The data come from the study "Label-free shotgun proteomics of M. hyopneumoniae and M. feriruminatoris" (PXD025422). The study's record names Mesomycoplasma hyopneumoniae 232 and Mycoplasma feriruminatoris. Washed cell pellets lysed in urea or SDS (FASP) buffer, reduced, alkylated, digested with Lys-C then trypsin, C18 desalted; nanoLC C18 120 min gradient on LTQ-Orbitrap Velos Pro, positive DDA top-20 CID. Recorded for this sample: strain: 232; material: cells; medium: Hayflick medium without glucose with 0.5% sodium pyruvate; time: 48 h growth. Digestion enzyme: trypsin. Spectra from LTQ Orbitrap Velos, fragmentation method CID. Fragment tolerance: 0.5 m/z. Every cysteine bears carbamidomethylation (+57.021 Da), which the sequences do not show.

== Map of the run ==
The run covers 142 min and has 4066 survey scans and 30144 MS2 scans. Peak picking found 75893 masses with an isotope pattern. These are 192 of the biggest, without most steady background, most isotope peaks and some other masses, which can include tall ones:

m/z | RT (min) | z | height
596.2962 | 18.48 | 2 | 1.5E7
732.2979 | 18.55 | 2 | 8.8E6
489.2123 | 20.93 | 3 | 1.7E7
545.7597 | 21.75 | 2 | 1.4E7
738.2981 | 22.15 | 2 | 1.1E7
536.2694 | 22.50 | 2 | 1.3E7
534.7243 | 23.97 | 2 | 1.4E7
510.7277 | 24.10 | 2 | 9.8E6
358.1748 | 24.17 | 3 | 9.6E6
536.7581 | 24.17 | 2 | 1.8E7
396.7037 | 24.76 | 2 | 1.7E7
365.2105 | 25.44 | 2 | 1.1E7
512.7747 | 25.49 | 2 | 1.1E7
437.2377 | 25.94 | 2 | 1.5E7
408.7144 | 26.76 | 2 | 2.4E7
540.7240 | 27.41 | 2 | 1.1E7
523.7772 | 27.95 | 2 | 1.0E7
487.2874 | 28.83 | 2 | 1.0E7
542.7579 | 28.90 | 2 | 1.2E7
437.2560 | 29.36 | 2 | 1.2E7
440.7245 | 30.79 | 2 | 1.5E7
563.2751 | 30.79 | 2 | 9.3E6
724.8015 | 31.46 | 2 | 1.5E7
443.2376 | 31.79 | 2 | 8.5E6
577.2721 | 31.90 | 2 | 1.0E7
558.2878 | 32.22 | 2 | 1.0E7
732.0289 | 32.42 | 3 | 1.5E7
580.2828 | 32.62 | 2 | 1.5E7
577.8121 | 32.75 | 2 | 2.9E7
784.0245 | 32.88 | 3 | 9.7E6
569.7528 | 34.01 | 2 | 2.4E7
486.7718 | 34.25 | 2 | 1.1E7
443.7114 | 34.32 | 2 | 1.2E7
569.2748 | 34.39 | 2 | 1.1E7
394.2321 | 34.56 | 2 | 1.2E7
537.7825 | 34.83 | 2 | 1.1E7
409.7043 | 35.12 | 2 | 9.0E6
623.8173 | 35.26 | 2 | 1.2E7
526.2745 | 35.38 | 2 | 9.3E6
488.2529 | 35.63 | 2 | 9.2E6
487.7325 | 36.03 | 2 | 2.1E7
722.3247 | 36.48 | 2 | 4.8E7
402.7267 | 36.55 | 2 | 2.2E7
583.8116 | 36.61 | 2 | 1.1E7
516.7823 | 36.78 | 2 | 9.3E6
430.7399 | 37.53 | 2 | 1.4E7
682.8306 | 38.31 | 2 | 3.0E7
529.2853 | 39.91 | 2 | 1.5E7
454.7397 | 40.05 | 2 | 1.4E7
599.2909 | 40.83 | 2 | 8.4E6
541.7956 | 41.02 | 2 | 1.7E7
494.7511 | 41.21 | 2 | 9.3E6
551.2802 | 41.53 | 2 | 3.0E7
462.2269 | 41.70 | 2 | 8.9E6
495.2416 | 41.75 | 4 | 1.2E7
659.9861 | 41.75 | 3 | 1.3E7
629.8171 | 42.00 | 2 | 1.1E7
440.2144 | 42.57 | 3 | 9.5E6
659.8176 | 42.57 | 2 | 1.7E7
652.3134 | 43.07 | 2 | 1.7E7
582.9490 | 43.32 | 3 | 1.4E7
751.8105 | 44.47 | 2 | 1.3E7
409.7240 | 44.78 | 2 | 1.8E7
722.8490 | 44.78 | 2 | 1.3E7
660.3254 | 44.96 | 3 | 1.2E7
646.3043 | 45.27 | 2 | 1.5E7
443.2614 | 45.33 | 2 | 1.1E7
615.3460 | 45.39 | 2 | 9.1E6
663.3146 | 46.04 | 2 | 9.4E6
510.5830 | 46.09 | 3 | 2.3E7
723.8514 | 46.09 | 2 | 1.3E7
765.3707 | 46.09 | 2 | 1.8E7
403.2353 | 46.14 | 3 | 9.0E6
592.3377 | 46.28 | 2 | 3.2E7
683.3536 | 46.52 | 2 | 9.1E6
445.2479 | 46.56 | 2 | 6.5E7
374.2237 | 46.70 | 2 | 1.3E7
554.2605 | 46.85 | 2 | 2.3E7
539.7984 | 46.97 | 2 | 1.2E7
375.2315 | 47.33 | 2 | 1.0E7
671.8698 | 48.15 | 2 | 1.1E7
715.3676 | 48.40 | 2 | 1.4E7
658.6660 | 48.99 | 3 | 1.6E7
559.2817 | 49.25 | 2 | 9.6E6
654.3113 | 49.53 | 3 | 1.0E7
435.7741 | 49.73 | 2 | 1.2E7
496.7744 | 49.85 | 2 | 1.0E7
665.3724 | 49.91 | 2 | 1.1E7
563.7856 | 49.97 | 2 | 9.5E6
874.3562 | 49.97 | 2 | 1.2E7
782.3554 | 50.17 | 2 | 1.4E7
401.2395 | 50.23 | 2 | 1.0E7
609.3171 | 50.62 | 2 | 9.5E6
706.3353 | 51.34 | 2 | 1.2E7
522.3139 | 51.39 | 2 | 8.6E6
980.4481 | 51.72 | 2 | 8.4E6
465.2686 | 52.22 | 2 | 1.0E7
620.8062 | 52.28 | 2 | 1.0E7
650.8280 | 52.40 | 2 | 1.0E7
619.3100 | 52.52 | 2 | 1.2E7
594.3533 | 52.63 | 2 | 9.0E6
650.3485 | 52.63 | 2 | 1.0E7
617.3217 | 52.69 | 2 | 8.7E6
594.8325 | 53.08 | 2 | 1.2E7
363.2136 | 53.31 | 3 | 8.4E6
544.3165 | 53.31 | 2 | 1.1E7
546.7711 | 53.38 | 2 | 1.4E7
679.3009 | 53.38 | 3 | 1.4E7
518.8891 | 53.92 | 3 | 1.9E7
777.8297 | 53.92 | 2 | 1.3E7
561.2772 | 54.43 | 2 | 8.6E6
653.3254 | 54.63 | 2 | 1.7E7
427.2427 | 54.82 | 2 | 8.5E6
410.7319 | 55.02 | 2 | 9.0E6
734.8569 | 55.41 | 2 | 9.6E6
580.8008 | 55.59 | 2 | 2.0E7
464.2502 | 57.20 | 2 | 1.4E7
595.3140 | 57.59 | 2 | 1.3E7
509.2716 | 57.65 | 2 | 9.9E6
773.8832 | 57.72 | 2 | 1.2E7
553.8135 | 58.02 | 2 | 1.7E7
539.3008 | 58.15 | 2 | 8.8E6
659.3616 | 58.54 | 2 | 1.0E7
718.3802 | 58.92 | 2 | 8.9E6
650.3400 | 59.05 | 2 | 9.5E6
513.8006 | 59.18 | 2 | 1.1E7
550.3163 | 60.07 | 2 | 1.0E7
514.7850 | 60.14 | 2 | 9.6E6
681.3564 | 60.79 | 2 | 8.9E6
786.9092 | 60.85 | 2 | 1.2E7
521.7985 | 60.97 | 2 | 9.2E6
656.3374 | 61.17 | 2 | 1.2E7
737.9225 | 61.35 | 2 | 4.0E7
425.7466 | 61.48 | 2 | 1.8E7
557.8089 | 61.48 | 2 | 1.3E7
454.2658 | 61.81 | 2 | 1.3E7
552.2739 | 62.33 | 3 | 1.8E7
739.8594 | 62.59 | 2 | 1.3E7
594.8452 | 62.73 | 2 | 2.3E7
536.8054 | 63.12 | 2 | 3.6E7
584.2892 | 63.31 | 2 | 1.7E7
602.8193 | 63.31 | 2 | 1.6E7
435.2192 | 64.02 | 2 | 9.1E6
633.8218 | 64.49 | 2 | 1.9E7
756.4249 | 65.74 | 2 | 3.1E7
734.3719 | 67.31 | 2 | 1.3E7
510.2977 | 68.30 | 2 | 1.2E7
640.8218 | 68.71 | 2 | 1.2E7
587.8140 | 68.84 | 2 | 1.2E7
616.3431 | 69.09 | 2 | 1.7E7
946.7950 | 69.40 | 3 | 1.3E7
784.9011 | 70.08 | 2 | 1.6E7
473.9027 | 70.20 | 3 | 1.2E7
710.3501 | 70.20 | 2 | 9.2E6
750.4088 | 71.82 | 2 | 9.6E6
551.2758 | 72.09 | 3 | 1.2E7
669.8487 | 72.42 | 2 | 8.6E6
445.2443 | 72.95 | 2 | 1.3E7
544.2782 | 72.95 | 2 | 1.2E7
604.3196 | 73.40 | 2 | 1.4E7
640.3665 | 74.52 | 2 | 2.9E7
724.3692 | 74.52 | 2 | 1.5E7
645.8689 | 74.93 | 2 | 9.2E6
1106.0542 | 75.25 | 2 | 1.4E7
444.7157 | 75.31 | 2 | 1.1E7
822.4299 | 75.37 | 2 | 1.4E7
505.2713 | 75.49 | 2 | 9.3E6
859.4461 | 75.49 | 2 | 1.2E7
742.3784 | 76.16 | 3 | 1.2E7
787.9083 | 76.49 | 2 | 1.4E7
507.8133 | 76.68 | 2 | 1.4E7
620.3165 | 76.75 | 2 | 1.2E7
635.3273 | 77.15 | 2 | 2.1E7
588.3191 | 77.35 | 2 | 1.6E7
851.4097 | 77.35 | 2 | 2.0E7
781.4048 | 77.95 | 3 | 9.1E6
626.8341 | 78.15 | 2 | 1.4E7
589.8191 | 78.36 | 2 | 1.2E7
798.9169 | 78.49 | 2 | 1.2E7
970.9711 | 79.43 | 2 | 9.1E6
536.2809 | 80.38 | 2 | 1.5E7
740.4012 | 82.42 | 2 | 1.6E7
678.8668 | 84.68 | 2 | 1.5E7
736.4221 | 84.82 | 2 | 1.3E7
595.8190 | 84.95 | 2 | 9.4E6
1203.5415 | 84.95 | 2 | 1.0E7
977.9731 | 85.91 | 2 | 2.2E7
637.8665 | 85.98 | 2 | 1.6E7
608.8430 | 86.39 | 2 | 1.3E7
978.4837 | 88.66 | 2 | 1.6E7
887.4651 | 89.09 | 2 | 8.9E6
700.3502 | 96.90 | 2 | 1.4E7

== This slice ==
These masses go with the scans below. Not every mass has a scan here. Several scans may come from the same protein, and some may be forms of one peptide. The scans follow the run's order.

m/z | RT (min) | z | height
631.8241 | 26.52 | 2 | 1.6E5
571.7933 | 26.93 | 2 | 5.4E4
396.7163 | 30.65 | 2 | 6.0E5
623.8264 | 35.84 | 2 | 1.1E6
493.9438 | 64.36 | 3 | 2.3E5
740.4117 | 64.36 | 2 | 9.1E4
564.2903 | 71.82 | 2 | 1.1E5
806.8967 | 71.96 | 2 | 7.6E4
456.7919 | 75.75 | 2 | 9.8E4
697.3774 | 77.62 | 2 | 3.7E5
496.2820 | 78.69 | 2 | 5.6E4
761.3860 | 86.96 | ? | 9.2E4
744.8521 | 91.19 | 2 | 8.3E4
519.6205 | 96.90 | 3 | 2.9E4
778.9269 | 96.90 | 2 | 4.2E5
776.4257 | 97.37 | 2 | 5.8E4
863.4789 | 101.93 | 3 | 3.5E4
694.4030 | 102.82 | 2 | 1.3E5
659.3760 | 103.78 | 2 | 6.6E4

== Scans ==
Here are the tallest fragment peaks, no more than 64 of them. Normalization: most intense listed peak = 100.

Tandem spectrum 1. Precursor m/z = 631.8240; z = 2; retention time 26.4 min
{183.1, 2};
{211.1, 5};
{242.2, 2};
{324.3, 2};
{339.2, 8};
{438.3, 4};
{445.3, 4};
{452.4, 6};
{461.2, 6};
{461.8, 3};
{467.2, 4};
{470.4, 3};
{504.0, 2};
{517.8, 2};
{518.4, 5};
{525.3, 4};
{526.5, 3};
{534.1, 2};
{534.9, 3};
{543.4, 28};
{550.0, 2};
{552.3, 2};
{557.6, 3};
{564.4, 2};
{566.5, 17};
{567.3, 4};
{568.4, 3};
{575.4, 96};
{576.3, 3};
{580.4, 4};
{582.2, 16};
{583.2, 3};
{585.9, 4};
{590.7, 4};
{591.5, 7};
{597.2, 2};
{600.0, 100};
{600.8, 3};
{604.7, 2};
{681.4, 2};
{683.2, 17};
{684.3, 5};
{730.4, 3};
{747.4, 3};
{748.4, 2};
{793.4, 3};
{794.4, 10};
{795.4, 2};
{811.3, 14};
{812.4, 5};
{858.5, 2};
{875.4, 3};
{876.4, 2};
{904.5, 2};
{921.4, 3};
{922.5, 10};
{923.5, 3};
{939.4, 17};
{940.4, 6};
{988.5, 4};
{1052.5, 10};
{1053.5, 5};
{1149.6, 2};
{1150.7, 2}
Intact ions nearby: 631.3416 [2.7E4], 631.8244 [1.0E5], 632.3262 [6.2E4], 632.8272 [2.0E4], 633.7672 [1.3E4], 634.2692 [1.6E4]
Matched peaks: 183.1 (a2), 211.1 (b2), 324.3 (b3), 438.3 (y4), 452.4 (b4), 470.4 (y9^2+), 525.3 (y5), 566.5 (y11-H2O^2+), 575.4 (y11^2+), 580.4 (b5), 582.2 (y6), 583.2 (y6 iso1), 681.4 (b6), 683.2 (y7), 684.3 (y7 iso1), 793.4 (y8-H2O), 794.4 (y8-NH3), 795.4 (y8-NH3 iso1), 811.3 (y8), 812.4 (y8 iso1), 921.4 (y9-H2O), 922.5 (y9-NH3), 923.5 (y9-NH3 iso1), 939.4 (y9), 940.4 (y9 iso1), 1052.5 (y10), 1053.5 (y10 iso1), 1149.6 (y11), 1150.7 (y11 iso1)
Peptide: IPIQQTGSGM[Oxidation]SK
Probability: 99%
Source protein: Protein translocase subunit SecY (secY, Q601J5, Mesomycoplasma hyopneumoniae)

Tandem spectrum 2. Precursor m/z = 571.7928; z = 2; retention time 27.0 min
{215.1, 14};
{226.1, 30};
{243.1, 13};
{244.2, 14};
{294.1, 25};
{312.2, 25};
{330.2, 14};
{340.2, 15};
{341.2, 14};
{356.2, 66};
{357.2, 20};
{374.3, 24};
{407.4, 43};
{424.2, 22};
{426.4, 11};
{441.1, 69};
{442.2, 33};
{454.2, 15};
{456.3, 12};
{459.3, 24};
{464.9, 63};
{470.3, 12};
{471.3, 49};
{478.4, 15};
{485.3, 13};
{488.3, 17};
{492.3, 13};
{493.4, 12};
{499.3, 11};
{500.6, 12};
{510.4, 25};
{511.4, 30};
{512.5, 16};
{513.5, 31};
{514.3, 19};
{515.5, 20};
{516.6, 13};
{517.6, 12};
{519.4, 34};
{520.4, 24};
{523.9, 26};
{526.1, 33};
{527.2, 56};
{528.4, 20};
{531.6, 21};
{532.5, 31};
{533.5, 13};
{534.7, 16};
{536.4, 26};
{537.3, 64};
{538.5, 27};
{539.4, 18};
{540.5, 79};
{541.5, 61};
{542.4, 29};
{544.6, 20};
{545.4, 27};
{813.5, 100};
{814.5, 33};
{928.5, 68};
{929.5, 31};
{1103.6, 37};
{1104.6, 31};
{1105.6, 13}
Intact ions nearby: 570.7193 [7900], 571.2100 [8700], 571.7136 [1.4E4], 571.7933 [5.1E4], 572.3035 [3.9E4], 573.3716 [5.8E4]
Matched peaks: 215.1 (b2), 243.1 (y2-H2O), 244.2 (y2-NH3), 312.2 (b3-H2O), 330.2 (b3), 356.2 (y3-H2O), 357.2 (y3-H2O iso1), 374.3 (y3), 407.4 (y7^2+), 464.9 (y8^2+), 470.3 (y4-H2O), 488.3 (y4), 515.5 (y9^2+), 813.5 (y7), 814.5 (y7 iso1), 928.5 (y8), 929.5 (y8 iso1)
Peptide: LTDPNNNLNK
Probability: 90%
Source protein: Uncharacterized protein (mhp579, Q5ZZX8, Mesomycoplasma hyopneumoniae)

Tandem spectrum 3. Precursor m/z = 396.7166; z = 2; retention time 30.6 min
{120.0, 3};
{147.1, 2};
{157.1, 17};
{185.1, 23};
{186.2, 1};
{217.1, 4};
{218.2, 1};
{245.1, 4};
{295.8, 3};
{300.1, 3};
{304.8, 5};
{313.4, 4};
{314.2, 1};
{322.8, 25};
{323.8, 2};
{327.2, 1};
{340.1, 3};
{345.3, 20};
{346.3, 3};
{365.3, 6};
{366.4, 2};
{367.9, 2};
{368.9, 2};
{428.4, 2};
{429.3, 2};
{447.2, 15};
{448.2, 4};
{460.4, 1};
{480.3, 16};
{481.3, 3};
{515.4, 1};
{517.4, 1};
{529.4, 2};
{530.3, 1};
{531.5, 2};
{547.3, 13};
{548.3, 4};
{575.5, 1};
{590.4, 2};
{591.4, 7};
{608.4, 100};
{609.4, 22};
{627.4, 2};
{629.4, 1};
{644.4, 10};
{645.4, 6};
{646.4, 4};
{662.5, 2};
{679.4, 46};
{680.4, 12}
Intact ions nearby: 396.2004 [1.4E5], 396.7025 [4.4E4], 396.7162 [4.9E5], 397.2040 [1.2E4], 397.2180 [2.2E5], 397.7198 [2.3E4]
Matched peaks: 147.1 (y1), 157.1 (a2), 185.1 (b2), 304.8 (y5^2+), 313.4 (b3), 365.3 (y3), 428.4 (b4), 480.3 (y4), 481.3 (y4 iso1), 547.3 (a5), 590.4 (y5-H2O), 591.4 (y5-NH3), 608.4 (y5), 609.4 (y5 iso1), 646.4 (b6), 679.4 (y6), 680.4 (y6 iso1)
Peptide: IAQDFAK
Probability: 99%
Source protein: Protein translocase subunit SecY (secY, Q601J5, Mesomycoplasma hyopneumoniae)

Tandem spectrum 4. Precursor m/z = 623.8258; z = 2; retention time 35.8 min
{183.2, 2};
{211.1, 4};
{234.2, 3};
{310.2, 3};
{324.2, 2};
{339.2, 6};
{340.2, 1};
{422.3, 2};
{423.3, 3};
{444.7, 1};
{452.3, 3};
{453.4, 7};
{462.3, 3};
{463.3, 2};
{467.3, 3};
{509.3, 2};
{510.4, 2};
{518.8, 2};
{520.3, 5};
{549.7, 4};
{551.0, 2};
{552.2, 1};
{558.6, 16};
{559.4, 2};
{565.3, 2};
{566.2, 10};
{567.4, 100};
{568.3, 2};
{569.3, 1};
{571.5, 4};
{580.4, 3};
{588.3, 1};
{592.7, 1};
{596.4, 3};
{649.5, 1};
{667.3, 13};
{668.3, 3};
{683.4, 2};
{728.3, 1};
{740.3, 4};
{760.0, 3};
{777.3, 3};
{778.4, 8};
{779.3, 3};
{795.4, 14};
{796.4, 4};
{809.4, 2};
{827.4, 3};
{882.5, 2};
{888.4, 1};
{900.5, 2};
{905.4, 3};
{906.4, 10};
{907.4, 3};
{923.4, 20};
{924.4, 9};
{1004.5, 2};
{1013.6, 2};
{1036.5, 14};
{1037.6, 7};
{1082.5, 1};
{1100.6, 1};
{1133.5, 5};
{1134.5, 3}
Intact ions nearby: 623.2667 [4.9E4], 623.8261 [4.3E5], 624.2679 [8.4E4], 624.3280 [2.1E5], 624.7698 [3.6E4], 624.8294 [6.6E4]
Against scan 1, the neutral mass is about 16.00 Da lighter. Recurring here: that scan's b2, b4 and b5. Shifted by that mass: that scan's y4 to 422.3, y5 to 509.3, y6 to 566.2, y7 to 667.3, y8 to 795.4.
Matched peaks: 183.2 (a2), 211.1 (b2), 234.2 (y2), 422.3 (y4), 452.3 (b4), 462.3 (y9^2+), 509.3 (y5), 518.8 (y10^2+), 566.2 (y6), 567.4 (y11^2+), 580.4 (b5), 667.3 (y7), 668.3 (y7 iso1), 777.3 (y8-H2O), 778.4 (y8-NH3), 779.3 (y8-NH3 iso1), 795.4 (y8), 796.4 (y8 iso1), 882.5 (b9), 905.4 (y9-H2O), 906.4 (y9-NH3), 907.4 (y9-NH3 iso1), 923.4 (y9), 924.4 (y9 iso1), 1036.5 (y10), 1037.6 (y10 iso1), 1082.5 (b11-H2O), 1133.5 (y11), 1134.5 (y11 iso1)
Peptide: IPIQQTGSGMSK
Probability: 99%
Source protein: Protein translocase subunit SecY (secY, Q601J5, Mesomycoplasma hyopneumoniae)

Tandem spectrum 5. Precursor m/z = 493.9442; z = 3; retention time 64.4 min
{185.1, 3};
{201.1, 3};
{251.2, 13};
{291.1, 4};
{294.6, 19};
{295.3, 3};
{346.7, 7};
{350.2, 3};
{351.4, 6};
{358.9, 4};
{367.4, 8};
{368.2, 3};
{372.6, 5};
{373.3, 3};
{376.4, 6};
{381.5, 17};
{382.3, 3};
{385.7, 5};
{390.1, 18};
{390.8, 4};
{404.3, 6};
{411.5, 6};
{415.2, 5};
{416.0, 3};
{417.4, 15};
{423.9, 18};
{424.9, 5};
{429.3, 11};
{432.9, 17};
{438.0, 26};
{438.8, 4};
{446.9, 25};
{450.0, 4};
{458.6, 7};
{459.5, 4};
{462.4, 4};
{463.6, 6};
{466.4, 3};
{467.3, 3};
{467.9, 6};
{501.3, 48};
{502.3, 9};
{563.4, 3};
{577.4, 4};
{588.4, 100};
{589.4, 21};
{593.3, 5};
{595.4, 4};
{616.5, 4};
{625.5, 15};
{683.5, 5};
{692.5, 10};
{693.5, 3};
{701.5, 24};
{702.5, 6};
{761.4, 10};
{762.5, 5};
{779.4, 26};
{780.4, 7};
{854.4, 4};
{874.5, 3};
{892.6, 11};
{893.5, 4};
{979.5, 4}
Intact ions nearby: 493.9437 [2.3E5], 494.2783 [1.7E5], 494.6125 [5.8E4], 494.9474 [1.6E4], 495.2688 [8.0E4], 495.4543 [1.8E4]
Matched peaks: 185.1 (a2), 251.2 (y5^2+), 291.1 (y3), 294.6 (y6^2+), 346.7 (b6^2+), 350.2 (b3), 351.4 (y7^2+), 381.5 (b7-H2O^2+), 390.1 (b7^2+), 404.3 (y4), 438.0 (b8-H2O^2+), 446.9 (b8^2+), 501.3 (y5), 502.3 (y5 iso1), 577.4 (b5), 588.4 (y6), 589.4 (y6 iso1), 595.4 (b11^2+), 625.5 (y12-H2O^2+), 692.5 (b6), 693.5 (b6 iso1), 701.5 (y7), 702.5 (y7 iso1), 761.4 (b7-H2O), 762.5 (b7-H2O iso1), 779.4 (b7), 780.4 (b7 iso1), 874.5 (b8-H2O), 892.6 (b8), 893.5 (b8 iso1), 979.5 (b9)
Peptide: VIHLNDSLSPLGSK
Probability: 99%
Source protein: Probable endonuclease 4 (nfo, Q601Y6, Mesomycoplasma hyopneumoniae)

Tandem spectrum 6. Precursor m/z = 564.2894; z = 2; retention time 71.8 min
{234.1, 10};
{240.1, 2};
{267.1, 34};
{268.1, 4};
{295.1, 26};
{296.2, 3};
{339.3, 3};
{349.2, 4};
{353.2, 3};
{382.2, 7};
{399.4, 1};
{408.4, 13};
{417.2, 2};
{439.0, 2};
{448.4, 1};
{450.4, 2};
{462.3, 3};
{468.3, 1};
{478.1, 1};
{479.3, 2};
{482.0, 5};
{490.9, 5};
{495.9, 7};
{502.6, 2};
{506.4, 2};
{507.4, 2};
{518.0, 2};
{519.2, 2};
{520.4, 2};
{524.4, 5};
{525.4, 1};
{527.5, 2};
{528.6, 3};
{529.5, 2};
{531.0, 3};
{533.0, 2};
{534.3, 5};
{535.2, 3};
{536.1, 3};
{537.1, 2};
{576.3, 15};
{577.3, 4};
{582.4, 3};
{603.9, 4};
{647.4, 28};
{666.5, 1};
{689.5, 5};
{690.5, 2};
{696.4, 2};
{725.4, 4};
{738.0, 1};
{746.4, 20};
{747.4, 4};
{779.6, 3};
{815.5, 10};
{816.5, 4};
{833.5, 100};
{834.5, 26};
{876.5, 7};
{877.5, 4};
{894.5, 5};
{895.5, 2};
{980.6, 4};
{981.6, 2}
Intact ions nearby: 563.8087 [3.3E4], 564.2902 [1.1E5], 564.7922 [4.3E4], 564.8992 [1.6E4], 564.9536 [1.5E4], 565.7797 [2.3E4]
Matched peaks: 234.1 (y2), 267.1 (a2), 295.1 (b2), 349.2 (y3), 382.2 (b3), 408.4 (y8-H2O^2+), 462.3 (y4), 490.9 (y9^2+), 534.3 (b5-H2O), 576.3 (y5), 577.3 (y5 iso1), 689.5 (y6), 690.5 (y6 iso1), 746.4 (y7), 747.4 (y7 iso1), 815.5 (y8-H2O), 833.5 (y8), 834.5 (y8 iso1), 876.5 (b8-H2O), 894.5 (b8), 895.5 (b8 iso1), 980.6 (y9)
Peptide: FFSGINLDSK
Probability: 99%
Source protein: DUF1934 domain-containing protein (mhp240, Q601G2, Mesomycoplasma hyopneumoniae)

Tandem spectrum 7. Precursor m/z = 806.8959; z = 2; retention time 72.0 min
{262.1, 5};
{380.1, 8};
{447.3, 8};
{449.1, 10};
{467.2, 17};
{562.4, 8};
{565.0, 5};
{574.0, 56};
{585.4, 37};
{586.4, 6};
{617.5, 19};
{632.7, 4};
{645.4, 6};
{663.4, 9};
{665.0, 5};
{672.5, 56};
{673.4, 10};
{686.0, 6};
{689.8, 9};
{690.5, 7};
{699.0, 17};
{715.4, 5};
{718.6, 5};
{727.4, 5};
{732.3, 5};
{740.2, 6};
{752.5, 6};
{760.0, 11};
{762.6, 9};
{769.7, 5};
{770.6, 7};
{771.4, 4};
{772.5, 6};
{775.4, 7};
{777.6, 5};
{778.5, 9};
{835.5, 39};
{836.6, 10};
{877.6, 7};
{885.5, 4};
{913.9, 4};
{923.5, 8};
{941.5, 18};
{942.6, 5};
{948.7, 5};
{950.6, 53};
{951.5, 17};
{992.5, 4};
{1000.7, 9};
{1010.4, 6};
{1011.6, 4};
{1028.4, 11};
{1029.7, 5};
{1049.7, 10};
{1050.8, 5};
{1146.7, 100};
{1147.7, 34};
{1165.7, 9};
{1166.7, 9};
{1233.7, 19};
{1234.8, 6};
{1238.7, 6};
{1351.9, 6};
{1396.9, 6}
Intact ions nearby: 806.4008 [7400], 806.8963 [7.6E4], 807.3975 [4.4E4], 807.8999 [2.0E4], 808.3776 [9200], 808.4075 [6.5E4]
Matched peaks: 262.1 (y2), 380.1 (b3), 449.1 (b4-H2O), 467.2 (b4), 574.0 (y10^2+), 585.4 (y5), 586.4 (y5 iso1), 617.5 (y11^2+), 645.4 (b6-H2O), 663.4 (b6), 672.5 (y6), 673.4 (y6 iso1), 699.0 (y12^2+), 778.5 (b7), 835.5 (y7), 836.6 (y7 iso1), 923.5 (b8-H2O), 941.5 (b8), 942.6 (b8 iso1), 950.6 (y8), 951.5 (y8 iso1), 1010.4 (b9-H2O), 1028.4 (b9), 1049.7 (y9), 1050.8 (y9 iso1), 1146.7 (y10), 1147.7 (y10 iso1), 1233.7 (y11), 1234.8 (y11 iso1), 1238.7 (b11), 1396.9 (y12)
Peptide: SEYSPVDYSPIISR
Probability: 99%
Source protein: Uncharacterized protein (mhp579, Q5ZZX8, Mesomycoplasma hyopneumoniae)

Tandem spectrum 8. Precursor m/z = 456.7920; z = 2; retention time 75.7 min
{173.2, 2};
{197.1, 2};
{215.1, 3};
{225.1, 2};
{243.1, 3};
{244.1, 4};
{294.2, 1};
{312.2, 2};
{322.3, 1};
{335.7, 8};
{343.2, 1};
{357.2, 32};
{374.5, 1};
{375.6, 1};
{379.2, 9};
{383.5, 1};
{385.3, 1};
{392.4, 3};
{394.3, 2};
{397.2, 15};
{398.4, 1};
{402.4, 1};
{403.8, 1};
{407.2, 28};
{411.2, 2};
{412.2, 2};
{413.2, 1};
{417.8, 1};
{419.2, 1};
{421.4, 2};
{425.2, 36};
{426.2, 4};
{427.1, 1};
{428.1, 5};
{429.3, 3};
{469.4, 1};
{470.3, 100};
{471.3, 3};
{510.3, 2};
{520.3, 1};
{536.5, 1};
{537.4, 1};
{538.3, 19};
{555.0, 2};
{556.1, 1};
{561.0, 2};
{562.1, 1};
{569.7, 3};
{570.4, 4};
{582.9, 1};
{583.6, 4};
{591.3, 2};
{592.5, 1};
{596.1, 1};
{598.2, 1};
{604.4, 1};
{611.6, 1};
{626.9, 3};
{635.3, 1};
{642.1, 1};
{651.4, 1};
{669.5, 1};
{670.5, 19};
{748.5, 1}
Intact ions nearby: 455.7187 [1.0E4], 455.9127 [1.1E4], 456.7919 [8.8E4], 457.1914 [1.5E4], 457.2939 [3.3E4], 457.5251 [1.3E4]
Matched peaks: 215.1 (a2), 243.1 (b2), 335.7 (y6^2+), 357.2 (y3), 392.4 (y7^2+), 425.2 (b4-H2O), 426.2 (b4-H2O iso1), 470.3 (y4), 471.3 (y4 iso1), 538.3 (b5-H2O), 670.5 (y6)
Peptide: EISILPLK
Probability: 99%
Source protein: Protein translocase subunit SecY (secY, Q601J5, Mesomycoplasma hyopneumoniae)

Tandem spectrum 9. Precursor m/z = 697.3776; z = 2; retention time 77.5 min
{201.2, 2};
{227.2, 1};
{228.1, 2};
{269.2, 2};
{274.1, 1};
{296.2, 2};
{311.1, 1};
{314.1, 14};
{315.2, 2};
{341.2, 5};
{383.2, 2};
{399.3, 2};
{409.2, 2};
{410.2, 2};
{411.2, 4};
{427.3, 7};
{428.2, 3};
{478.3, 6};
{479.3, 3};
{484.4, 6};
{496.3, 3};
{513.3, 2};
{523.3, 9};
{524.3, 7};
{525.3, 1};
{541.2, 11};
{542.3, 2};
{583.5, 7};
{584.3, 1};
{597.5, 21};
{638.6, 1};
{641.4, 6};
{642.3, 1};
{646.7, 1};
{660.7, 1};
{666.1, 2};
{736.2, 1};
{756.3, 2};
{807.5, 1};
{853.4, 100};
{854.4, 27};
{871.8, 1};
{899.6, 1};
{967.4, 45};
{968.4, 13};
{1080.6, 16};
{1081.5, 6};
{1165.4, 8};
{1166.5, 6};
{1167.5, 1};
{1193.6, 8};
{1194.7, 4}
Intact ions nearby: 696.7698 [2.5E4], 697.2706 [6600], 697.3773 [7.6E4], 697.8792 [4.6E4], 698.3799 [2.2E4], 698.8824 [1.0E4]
Matched peaks: 201.2 (b2), 296.2 (b3-H2O), 314.1 (b3), 409.2 (b4-H2O), 427.3 (b4), 478.3 (y4), 479.3 (y4 iso1), 484.4 (y8^2+), 513.3 (a5), 523.3 (b5-H2O), 541.2 (b5), 542.3 (b5 iso1), 597.5 (y10^2+), 641.4 (y5), 642.3 (y5 iso1), 756.3 (y6), 853.4 (y7), 854.4 (y7 iso1), 967.4 (y8), 968.4 (y8 iso1), 1080.6 (y9), 1081.5 (y9 iso1), 1193.6 (y10), 1194.7 (y10 iso1)
Peptide: TVILNPDYGFVR
Probability: 99%
Source protein: Protein translocase subunit SecY (secY, Q601J5, Mesomycoplasma hyopneumoniae)

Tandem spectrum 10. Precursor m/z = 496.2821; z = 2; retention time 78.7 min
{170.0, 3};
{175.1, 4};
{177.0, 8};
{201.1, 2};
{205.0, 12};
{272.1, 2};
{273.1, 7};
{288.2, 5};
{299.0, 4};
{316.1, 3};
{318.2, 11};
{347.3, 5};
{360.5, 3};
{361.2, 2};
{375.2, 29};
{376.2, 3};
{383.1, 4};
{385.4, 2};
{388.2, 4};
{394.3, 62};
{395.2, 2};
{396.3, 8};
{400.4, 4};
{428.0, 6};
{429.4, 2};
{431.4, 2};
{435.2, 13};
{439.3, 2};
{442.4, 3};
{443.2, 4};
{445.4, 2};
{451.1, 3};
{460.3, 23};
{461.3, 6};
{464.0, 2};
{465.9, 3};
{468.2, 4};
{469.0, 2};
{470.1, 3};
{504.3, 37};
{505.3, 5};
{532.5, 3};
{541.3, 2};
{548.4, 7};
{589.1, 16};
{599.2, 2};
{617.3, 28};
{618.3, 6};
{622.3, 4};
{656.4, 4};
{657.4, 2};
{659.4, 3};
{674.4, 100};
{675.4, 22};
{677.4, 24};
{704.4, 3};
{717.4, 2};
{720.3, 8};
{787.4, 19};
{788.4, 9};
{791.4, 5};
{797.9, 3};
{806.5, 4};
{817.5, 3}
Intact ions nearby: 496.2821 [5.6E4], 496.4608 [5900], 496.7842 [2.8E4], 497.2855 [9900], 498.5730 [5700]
Matched peaks: 175.1 (y1), 177.0 (a2), 205.0 (b2), 288.2 (y2), 318.2 (b3), 375.2 (y3 or b4), 394.3 (y7^2+), 460.3 (a5), 504.3 (y4), 505.3 (y4 iso1), 617.3 (y5 or b6), 656.4 (y6-H2O), 674.4 (y6), 675.4 (y6 iso1), 704.4 (b7), 787.4 (y7), 788.4 (y7 iso1), 817.5 (b8)
Peptide: GFIGLESLR
Probability: 99%
Source protein: Probable endonuclease 4 (nfo, Q601Y6, Mesomycoplasma hyopneumoniae)

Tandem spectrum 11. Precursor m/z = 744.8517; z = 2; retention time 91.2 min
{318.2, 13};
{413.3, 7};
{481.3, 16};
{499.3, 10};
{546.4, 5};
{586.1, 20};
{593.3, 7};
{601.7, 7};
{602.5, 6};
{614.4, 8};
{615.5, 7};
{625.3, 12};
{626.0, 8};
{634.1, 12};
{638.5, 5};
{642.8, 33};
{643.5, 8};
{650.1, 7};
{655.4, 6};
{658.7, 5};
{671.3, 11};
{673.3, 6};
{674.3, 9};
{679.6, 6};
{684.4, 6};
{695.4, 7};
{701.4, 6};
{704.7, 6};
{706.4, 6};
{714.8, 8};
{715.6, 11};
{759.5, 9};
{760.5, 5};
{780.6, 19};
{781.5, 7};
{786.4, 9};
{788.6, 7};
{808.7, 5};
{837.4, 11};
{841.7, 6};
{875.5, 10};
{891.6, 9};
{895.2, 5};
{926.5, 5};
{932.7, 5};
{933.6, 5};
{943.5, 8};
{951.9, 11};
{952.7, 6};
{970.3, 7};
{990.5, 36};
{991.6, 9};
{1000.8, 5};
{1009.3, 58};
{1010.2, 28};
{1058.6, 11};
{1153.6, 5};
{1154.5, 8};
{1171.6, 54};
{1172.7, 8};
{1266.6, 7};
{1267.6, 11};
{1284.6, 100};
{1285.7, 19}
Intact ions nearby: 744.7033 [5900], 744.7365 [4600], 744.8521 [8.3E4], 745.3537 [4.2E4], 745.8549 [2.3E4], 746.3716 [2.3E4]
Matched peaks: 318.2 (y2), 413.3 (y3-H2O), 481.3 (b5-H2O), 499.3 (b5), 546.4 (y4), 614.4 (b6), 674.3 (y5), 684.4 (b7-NH3), 701.4 (b7), 875.5 (y7), 926.5 (b9-NH3), 943.5 (b9), 990.5 (y8), 991.6 (y8 iso1), 1058.6 (b10), 1153.6 (b11-H2O), 1154.5 (b11-NH3), 1171.6 (b11), 1172.7 (b11 iso1), 1266.6 (b12-H2O), 1267.6 (b12-NH3), 1284.6 (b12), 1285.7 (b12 iso1)
Peptide: NSPSIDSNQDLLW
Probability: 99%
Source protein: Protein translocase subunit SecY (secY, Q601J5, Mesomycoplasma hyopneumoniae)

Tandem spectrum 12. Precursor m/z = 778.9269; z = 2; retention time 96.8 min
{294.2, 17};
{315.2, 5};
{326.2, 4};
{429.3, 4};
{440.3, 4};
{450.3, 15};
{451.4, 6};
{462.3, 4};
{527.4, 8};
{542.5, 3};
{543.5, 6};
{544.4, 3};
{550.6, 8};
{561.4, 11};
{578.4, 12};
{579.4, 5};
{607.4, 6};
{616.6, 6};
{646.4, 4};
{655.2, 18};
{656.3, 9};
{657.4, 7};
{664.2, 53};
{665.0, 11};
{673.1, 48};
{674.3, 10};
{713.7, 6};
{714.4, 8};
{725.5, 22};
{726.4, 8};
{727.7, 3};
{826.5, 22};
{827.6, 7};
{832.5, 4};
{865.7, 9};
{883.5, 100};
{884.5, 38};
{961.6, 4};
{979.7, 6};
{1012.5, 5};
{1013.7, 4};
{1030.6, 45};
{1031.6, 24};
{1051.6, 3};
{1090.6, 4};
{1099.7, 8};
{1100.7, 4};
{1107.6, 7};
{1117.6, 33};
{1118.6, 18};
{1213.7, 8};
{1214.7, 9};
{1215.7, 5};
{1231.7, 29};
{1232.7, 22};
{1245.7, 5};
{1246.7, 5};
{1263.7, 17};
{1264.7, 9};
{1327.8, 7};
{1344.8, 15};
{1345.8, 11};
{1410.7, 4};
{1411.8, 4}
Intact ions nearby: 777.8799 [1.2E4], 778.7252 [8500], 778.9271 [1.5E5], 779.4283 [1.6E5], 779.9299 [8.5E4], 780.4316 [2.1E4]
Matched peaks: 294.2 (y2), 326.2 (b3), 440.3 (b4), 450.3 (y4), 451.4 (y4 iso1), 527.4 (b5), 550.6 (y10-H2O^2+), 561.4 (y5-NH3), 578.4 (y5), 579.4 (y5 iso1), 616.6 (y11^2+), 646.4 (a6), 673.1 (y12^2+), 714.4 (b7-NH3), 725.5 (y6), 726.4 (y6 iso1), 826.5 (y7), 827.6 (y7 iso1), 832.5 (b8), 883.5 (y8), 884.5 (y8 iso1), 961.6 (b9-H2O), 1012.5 (y9-H2O), 1013.7 (y9-H2O iso1), 1030.6 (y9), 1031.6 (y9 iso1), 1090.6 (b10-NH3), 1099.7 (y10-H2O), 1107.6 (b10), 1117.6 (y10), 1118.6 (y10 iso1), 1213.7 (y11-H2O), 1214.7 (y11-NH3), 1215.7 (y11-NH3 iso1), 1231.7 (y11), 1232.7 (y11 iso1), 1245.7 (b12-H2O), 1246.7 (b12-NH3), 1263.7 (b12), 1264.7 (b12 iso1), 1327.8 (y12-NH3), 1344.8 (y12), 1345.8 (y12 iso1), 1410.7 (b13), 1411.8 (b13 iso1)
Peptide: LVINSFGTFQGVFK
Probability: 99%
Source protein: Viral histone-like protein (mhp077, Q601X4, Mesomycoplasma hyopneumoniae)

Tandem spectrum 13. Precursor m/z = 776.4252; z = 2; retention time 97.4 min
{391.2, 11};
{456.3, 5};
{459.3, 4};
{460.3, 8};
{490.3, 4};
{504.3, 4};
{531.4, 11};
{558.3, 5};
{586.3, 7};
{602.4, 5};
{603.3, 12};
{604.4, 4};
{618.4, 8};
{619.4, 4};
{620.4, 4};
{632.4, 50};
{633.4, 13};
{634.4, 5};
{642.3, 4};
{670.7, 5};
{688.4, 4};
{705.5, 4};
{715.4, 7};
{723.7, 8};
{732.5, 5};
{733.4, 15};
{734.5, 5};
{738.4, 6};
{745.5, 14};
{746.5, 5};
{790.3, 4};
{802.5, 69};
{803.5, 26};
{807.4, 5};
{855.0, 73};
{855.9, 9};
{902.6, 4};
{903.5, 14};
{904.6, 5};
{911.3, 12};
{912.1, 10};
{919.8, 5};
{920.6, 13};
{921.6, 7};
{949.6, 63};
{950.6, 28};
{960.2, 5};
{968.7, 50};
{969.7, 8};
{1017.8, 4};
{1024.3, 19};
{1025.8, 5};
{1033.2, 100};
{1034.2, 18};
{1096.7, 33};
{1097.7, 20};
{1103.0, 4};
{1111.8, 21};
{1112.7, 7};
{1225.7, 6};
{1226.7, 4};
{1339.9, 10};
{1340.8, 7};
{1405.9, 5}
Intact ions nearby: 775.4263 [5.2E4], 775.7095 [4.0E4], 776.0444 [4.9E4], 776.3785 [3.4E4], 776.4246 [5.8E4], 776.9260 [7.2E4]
Matched peaks: 456.3 (b4), 460.3 (y4), 531.4 (y5), 586.3 (b5-NH3), 603.3 (b5), 604.4 (b5 iso1), 632.4 (y6), 633.4 (y6 iso1), 732.5 (b6-H2O), 733.4 (b6-NH3), 734.5 (b6-NH3 iso1), 745.5 (y7), 746.5 (y7 iso1), 802.5 (y8), 803.5 (y8 iso1), 807.4 (b7), 902.6 (b8-H2O), 903.5 (b8-NH3), 904.6 (b8-NH3 iso1), 920.6 (b8), 921.6 (b8 iso1), 949.6 (y9), 950.6 (y9 iso1), 1096.7 (y10), 1097.7 (y10 iso1), 1225.7 (y11), 1226.7 (y11 iso1), 1339.9 (y12), 1340.8 (y12 iso1), 1405.9 (b13)
Peptide: VLNEFFGITADVVK
Probability: 99%
Source protein: Viral histone-like protein (mhp077, Q601X4, Mesomycoplasma hyopneumoniae)

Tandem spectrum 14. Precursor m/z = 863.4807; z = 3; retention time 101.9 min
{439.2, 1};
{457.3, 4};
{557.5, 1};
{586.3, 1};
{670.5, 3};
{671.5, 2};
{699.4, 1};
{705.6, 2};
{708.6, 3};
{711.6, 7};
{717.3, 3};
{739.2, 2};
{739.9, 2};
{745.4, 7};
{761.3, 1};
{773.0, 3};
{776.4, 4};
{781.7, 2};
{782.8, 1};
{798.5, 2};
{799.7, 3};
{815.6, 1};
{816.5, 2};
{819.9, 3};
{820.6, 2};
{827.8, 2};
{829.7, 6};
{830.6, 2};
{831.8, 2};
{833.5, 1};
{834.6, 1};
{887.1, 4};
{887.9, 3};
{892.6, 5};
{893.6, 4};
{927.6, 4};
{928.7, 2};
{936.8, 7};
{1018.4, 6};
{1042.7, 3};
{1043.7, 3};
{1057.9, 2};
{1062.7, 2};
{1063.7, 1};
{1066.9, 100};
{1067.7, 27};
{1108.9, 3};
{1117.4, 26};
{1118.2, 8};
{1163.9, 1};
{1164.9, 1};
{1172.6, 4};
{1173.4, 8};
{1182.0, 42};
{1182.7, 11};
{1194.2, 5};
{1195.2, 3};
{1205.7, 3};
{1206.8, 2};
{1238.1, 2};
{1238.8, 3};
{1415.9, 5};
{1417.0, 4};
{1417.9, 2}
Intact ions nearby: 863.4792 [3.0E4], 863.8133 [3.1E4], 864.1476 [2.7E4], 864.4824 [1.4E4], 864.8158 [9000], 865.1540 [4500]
Matched peaks: 457.3 (b4), 670.5 (y6), 671.5 (y6 iso1), 708.6 (y12^2+), 717.3 (b6), 798.5 (b7-H2O), 799.7 (y7), 829.7 (y14^2+), 927.6 (y8), 928.7 (y8 iso1), 936.8 (y16^2+), 1018.4 (y17^2+), 1042.7 (y9), 1043.7 (y9 iso1), 1066.9 (y18^2+), 1117.4 (y19^2+), 1182.0 (y20^2+), 1205.7 (y10), 1206.8 (y10 iso1), 1415.9 (y12), 1417.0 (y12 iso1)
Peptide: ILETPYVDNKPIYDQEIALLLK
Probability: 99%
Source protein: Probable endonuclease 4 (nfo, Q601Y6, Mesomycoplasma hyopneumoniae)

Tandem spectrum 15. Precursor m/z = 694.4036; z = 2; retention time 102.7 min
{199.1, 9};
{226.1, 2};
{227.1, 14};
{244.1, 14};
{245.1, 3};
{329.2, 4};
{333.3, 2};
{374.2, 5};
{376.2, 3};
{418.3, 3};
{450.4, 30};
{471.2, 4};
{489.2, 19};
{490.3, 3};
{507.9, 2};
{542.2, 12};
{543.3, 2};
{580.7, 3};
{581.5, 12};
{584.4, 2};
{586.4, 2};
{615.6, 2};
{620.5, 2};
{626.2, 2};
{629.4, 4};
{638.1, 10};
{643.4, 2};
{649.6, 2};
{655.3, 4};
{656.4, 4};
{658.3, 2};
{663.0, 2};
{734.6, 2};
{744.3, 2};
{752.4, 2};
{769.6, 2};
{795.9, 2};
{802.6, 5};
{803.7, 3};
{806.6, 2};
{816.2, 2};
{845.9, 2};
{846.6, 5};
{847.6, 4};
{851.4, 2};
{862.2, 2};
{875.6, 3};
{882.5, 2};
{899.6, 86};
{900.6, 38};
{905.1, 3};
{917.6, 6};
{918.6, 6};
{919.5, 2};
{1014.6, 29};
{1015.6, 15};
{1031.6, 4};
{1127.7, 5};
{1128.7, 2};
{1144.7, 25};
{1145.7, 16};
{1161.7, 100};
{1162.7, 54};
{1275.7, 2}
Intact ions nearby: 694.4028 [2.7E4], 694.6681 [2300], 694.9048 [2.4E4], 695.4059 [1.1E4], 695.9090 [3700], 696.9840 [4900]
Matched peaks: 199.1 (a2), 226.1 (y2-H2O), 227.1 (b2), 244.1 (y2), 374.2 (b3), 450.4 (y8^2+), 489.2 (b4), 490.3 (b4 iso1), 507.9 (y9^2+), 542.2 (y5), 543.3 (y5 iso1), 581.5 (y10^2+), 586.4 (b5), 638.1 (y11^2+), 802.6 (y7), 803.7 (y7 iso1), 846.6 (b7), 847.6 (b7 iso1), 882.5 (y8-NH3), 899.6 (y8), 900.6 (y8 iso1), 917.6 (b8), 1014.6 (y9), 1015.6 (y9 iso1), 1031.6 (b9), 1127.7 (b10-NH3), 1128.7 (b10-NH3 iso1), 1144.7 (b10), 1145.7 (b10 iso1), 1161.7 (y10), 1162.7 (y10 iso1)
Peptide: IIFDPLFANIPK
Probability: 99%
Source protein: Probable endonuclease 4 (nfo, Q601Y6, Mesomycoplasma hyopneumoniae)

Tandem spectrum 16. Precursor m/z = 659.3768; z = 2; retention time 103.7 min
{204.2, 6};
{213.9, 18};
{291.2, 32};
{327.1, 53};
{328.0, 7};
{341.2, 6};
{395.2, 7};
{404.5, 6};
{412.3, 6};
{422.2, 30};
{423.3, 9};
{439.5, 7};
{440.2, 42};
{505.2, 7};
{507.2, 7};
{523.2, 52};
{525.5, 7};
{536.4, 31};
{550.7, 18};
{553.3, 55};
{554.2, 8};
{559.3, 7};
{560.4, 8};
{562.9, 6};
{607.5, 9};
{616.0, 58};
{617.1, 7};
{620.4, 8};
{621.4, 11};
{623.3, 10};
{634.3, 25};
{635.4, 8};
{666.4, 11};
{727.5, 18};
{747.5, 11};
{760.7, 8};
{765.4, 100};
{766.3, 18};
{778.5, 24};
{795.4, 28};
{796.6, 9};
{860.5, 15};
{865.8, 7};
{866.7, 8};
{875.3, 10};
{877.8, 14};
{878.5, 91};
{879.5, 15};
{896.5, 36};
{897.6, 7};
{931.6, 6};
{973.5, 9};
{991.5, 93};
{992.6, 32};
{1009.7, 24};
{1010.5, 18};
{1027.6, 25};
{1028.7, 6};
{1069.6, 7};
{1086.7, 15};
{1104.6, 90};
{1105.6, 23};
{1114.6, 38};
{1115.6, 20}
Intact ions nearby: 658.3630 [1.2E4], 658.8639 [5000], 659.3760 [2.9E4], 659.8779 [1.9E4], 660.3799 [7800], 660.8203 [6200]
Matched peaks: 204.2 (y2), 291.2 (y3), 327.1 (b3), 412.3 (a4), 422.2 (y4), 440.2 (b4), 505.2 (y5-H2O), 523.2 (y5), 525.5 (a5), 536.4 (b5-NH3), 553.3 (b5), 554.2 (b5 iso1), 634.3 (y6-H2O), 635.4 (y6-H2O iso1), 666.4 (b6), 765.4 (y7), 766.3 (y7 iso1), 778.5 (b7-NH3), 795.4 (b7), 860.5 (y8-H2O), 878.5 (y8), 896.5 (b8), 897.6 (b8 iso1), 973.5 (y9-H2O), 991.5 (y9), 992.6 (y9 iso1), 1027.6 (b9), 1028.7 (b9 iso1), 1086.7 (y10-H2O or a10), 1104.6 (y10), 1105.6 (y10 iso1), 1114.6 (b10), 1115.6 (b10 iso1)
Peptide: NVILLLETMSGK
Probability: 99%
Source protein: Probable endonuclease 4 (nfo, Q601Y6, Mesomycoplasma hyopneumoniae)

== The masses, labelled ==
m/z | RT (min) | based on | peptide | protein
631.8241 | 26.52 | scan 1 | IPIQQTGSGM[Oxidation]SK | secY
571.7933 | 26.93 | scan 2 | LTDPNNNLNK | mhp579
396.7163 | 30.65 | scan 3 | IAQDFAK | secY
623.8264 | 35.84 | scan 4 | IPIQQTGSGMSK | secY
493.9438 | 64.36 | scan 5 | VIHLNDSLSPLGSK | nfo
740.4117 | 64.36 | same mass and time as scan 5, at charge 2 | VIHLNDSLSPLGSK | nfo
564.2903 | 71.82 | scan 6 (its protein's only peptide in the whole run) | FFSGINLDSK | mhp240 (rests on one peptide)
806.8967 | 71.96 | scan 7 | SEYSPVDYSPIISR | mhp579
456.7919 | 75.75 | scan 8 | EISILPLK | secY
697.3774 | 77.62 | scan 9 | TVILNPDYGFVR | secY
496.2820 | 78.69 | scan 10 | GFIGLESLR | nfo
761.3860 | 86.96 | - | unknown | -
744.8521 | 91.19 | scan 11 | NSPSIDSNQDLLW | secY
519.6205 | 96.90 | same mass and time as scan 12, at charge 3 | LVINSFGTFQGVFK | mhp077
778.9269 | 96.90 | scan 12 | LVINSFGTFQGVFK | mhp077
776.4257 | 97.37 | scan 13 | VLNEFFGITADVVK | mhp077
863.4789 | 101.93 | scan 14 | ILETPYVDNKPIYDQEIALLLK | nfo
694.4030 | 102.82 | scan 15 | IIFDPLFANIPK | nfo
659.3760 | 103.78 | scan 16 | NVILLLETMSGK | nfo

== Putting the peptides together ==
- Scans 1, 3, 4, 8, 9 and 11: 5 peptides of Protein translocase subunit SecY (secY, Q601J5, Mesomycoplasma hyopneumoniae). These scans cover residues 148-159, 262-273, 277-284, 357-363 and 461-473 of its 473 residues.
- Scans 2 and 7: 2 peptides of Uncharacterized protein (mhp579, Q5ZZX8, Mesomycoplasma hyopneumoniae). These scans cover residues 209-222 and 375-384 of its 477 residues.
- Scans 5, 10, 14, 15 and 16: 5 peptides of Probable endonuclease 4 (nfo, Q601Y6, Mesomycoplasma hyopneumoniae). These scans cover residues 137-148, 208-221, 231-239 and 241-274 of its 276 residues.
- Scans 12 and 13: 2 peptides of Viral histone-like protein (mhp077, Q601X4, Mesomycoplasma hyopneumoniae). These scans cover residues 30-43 and 48-61 of its 96 residues.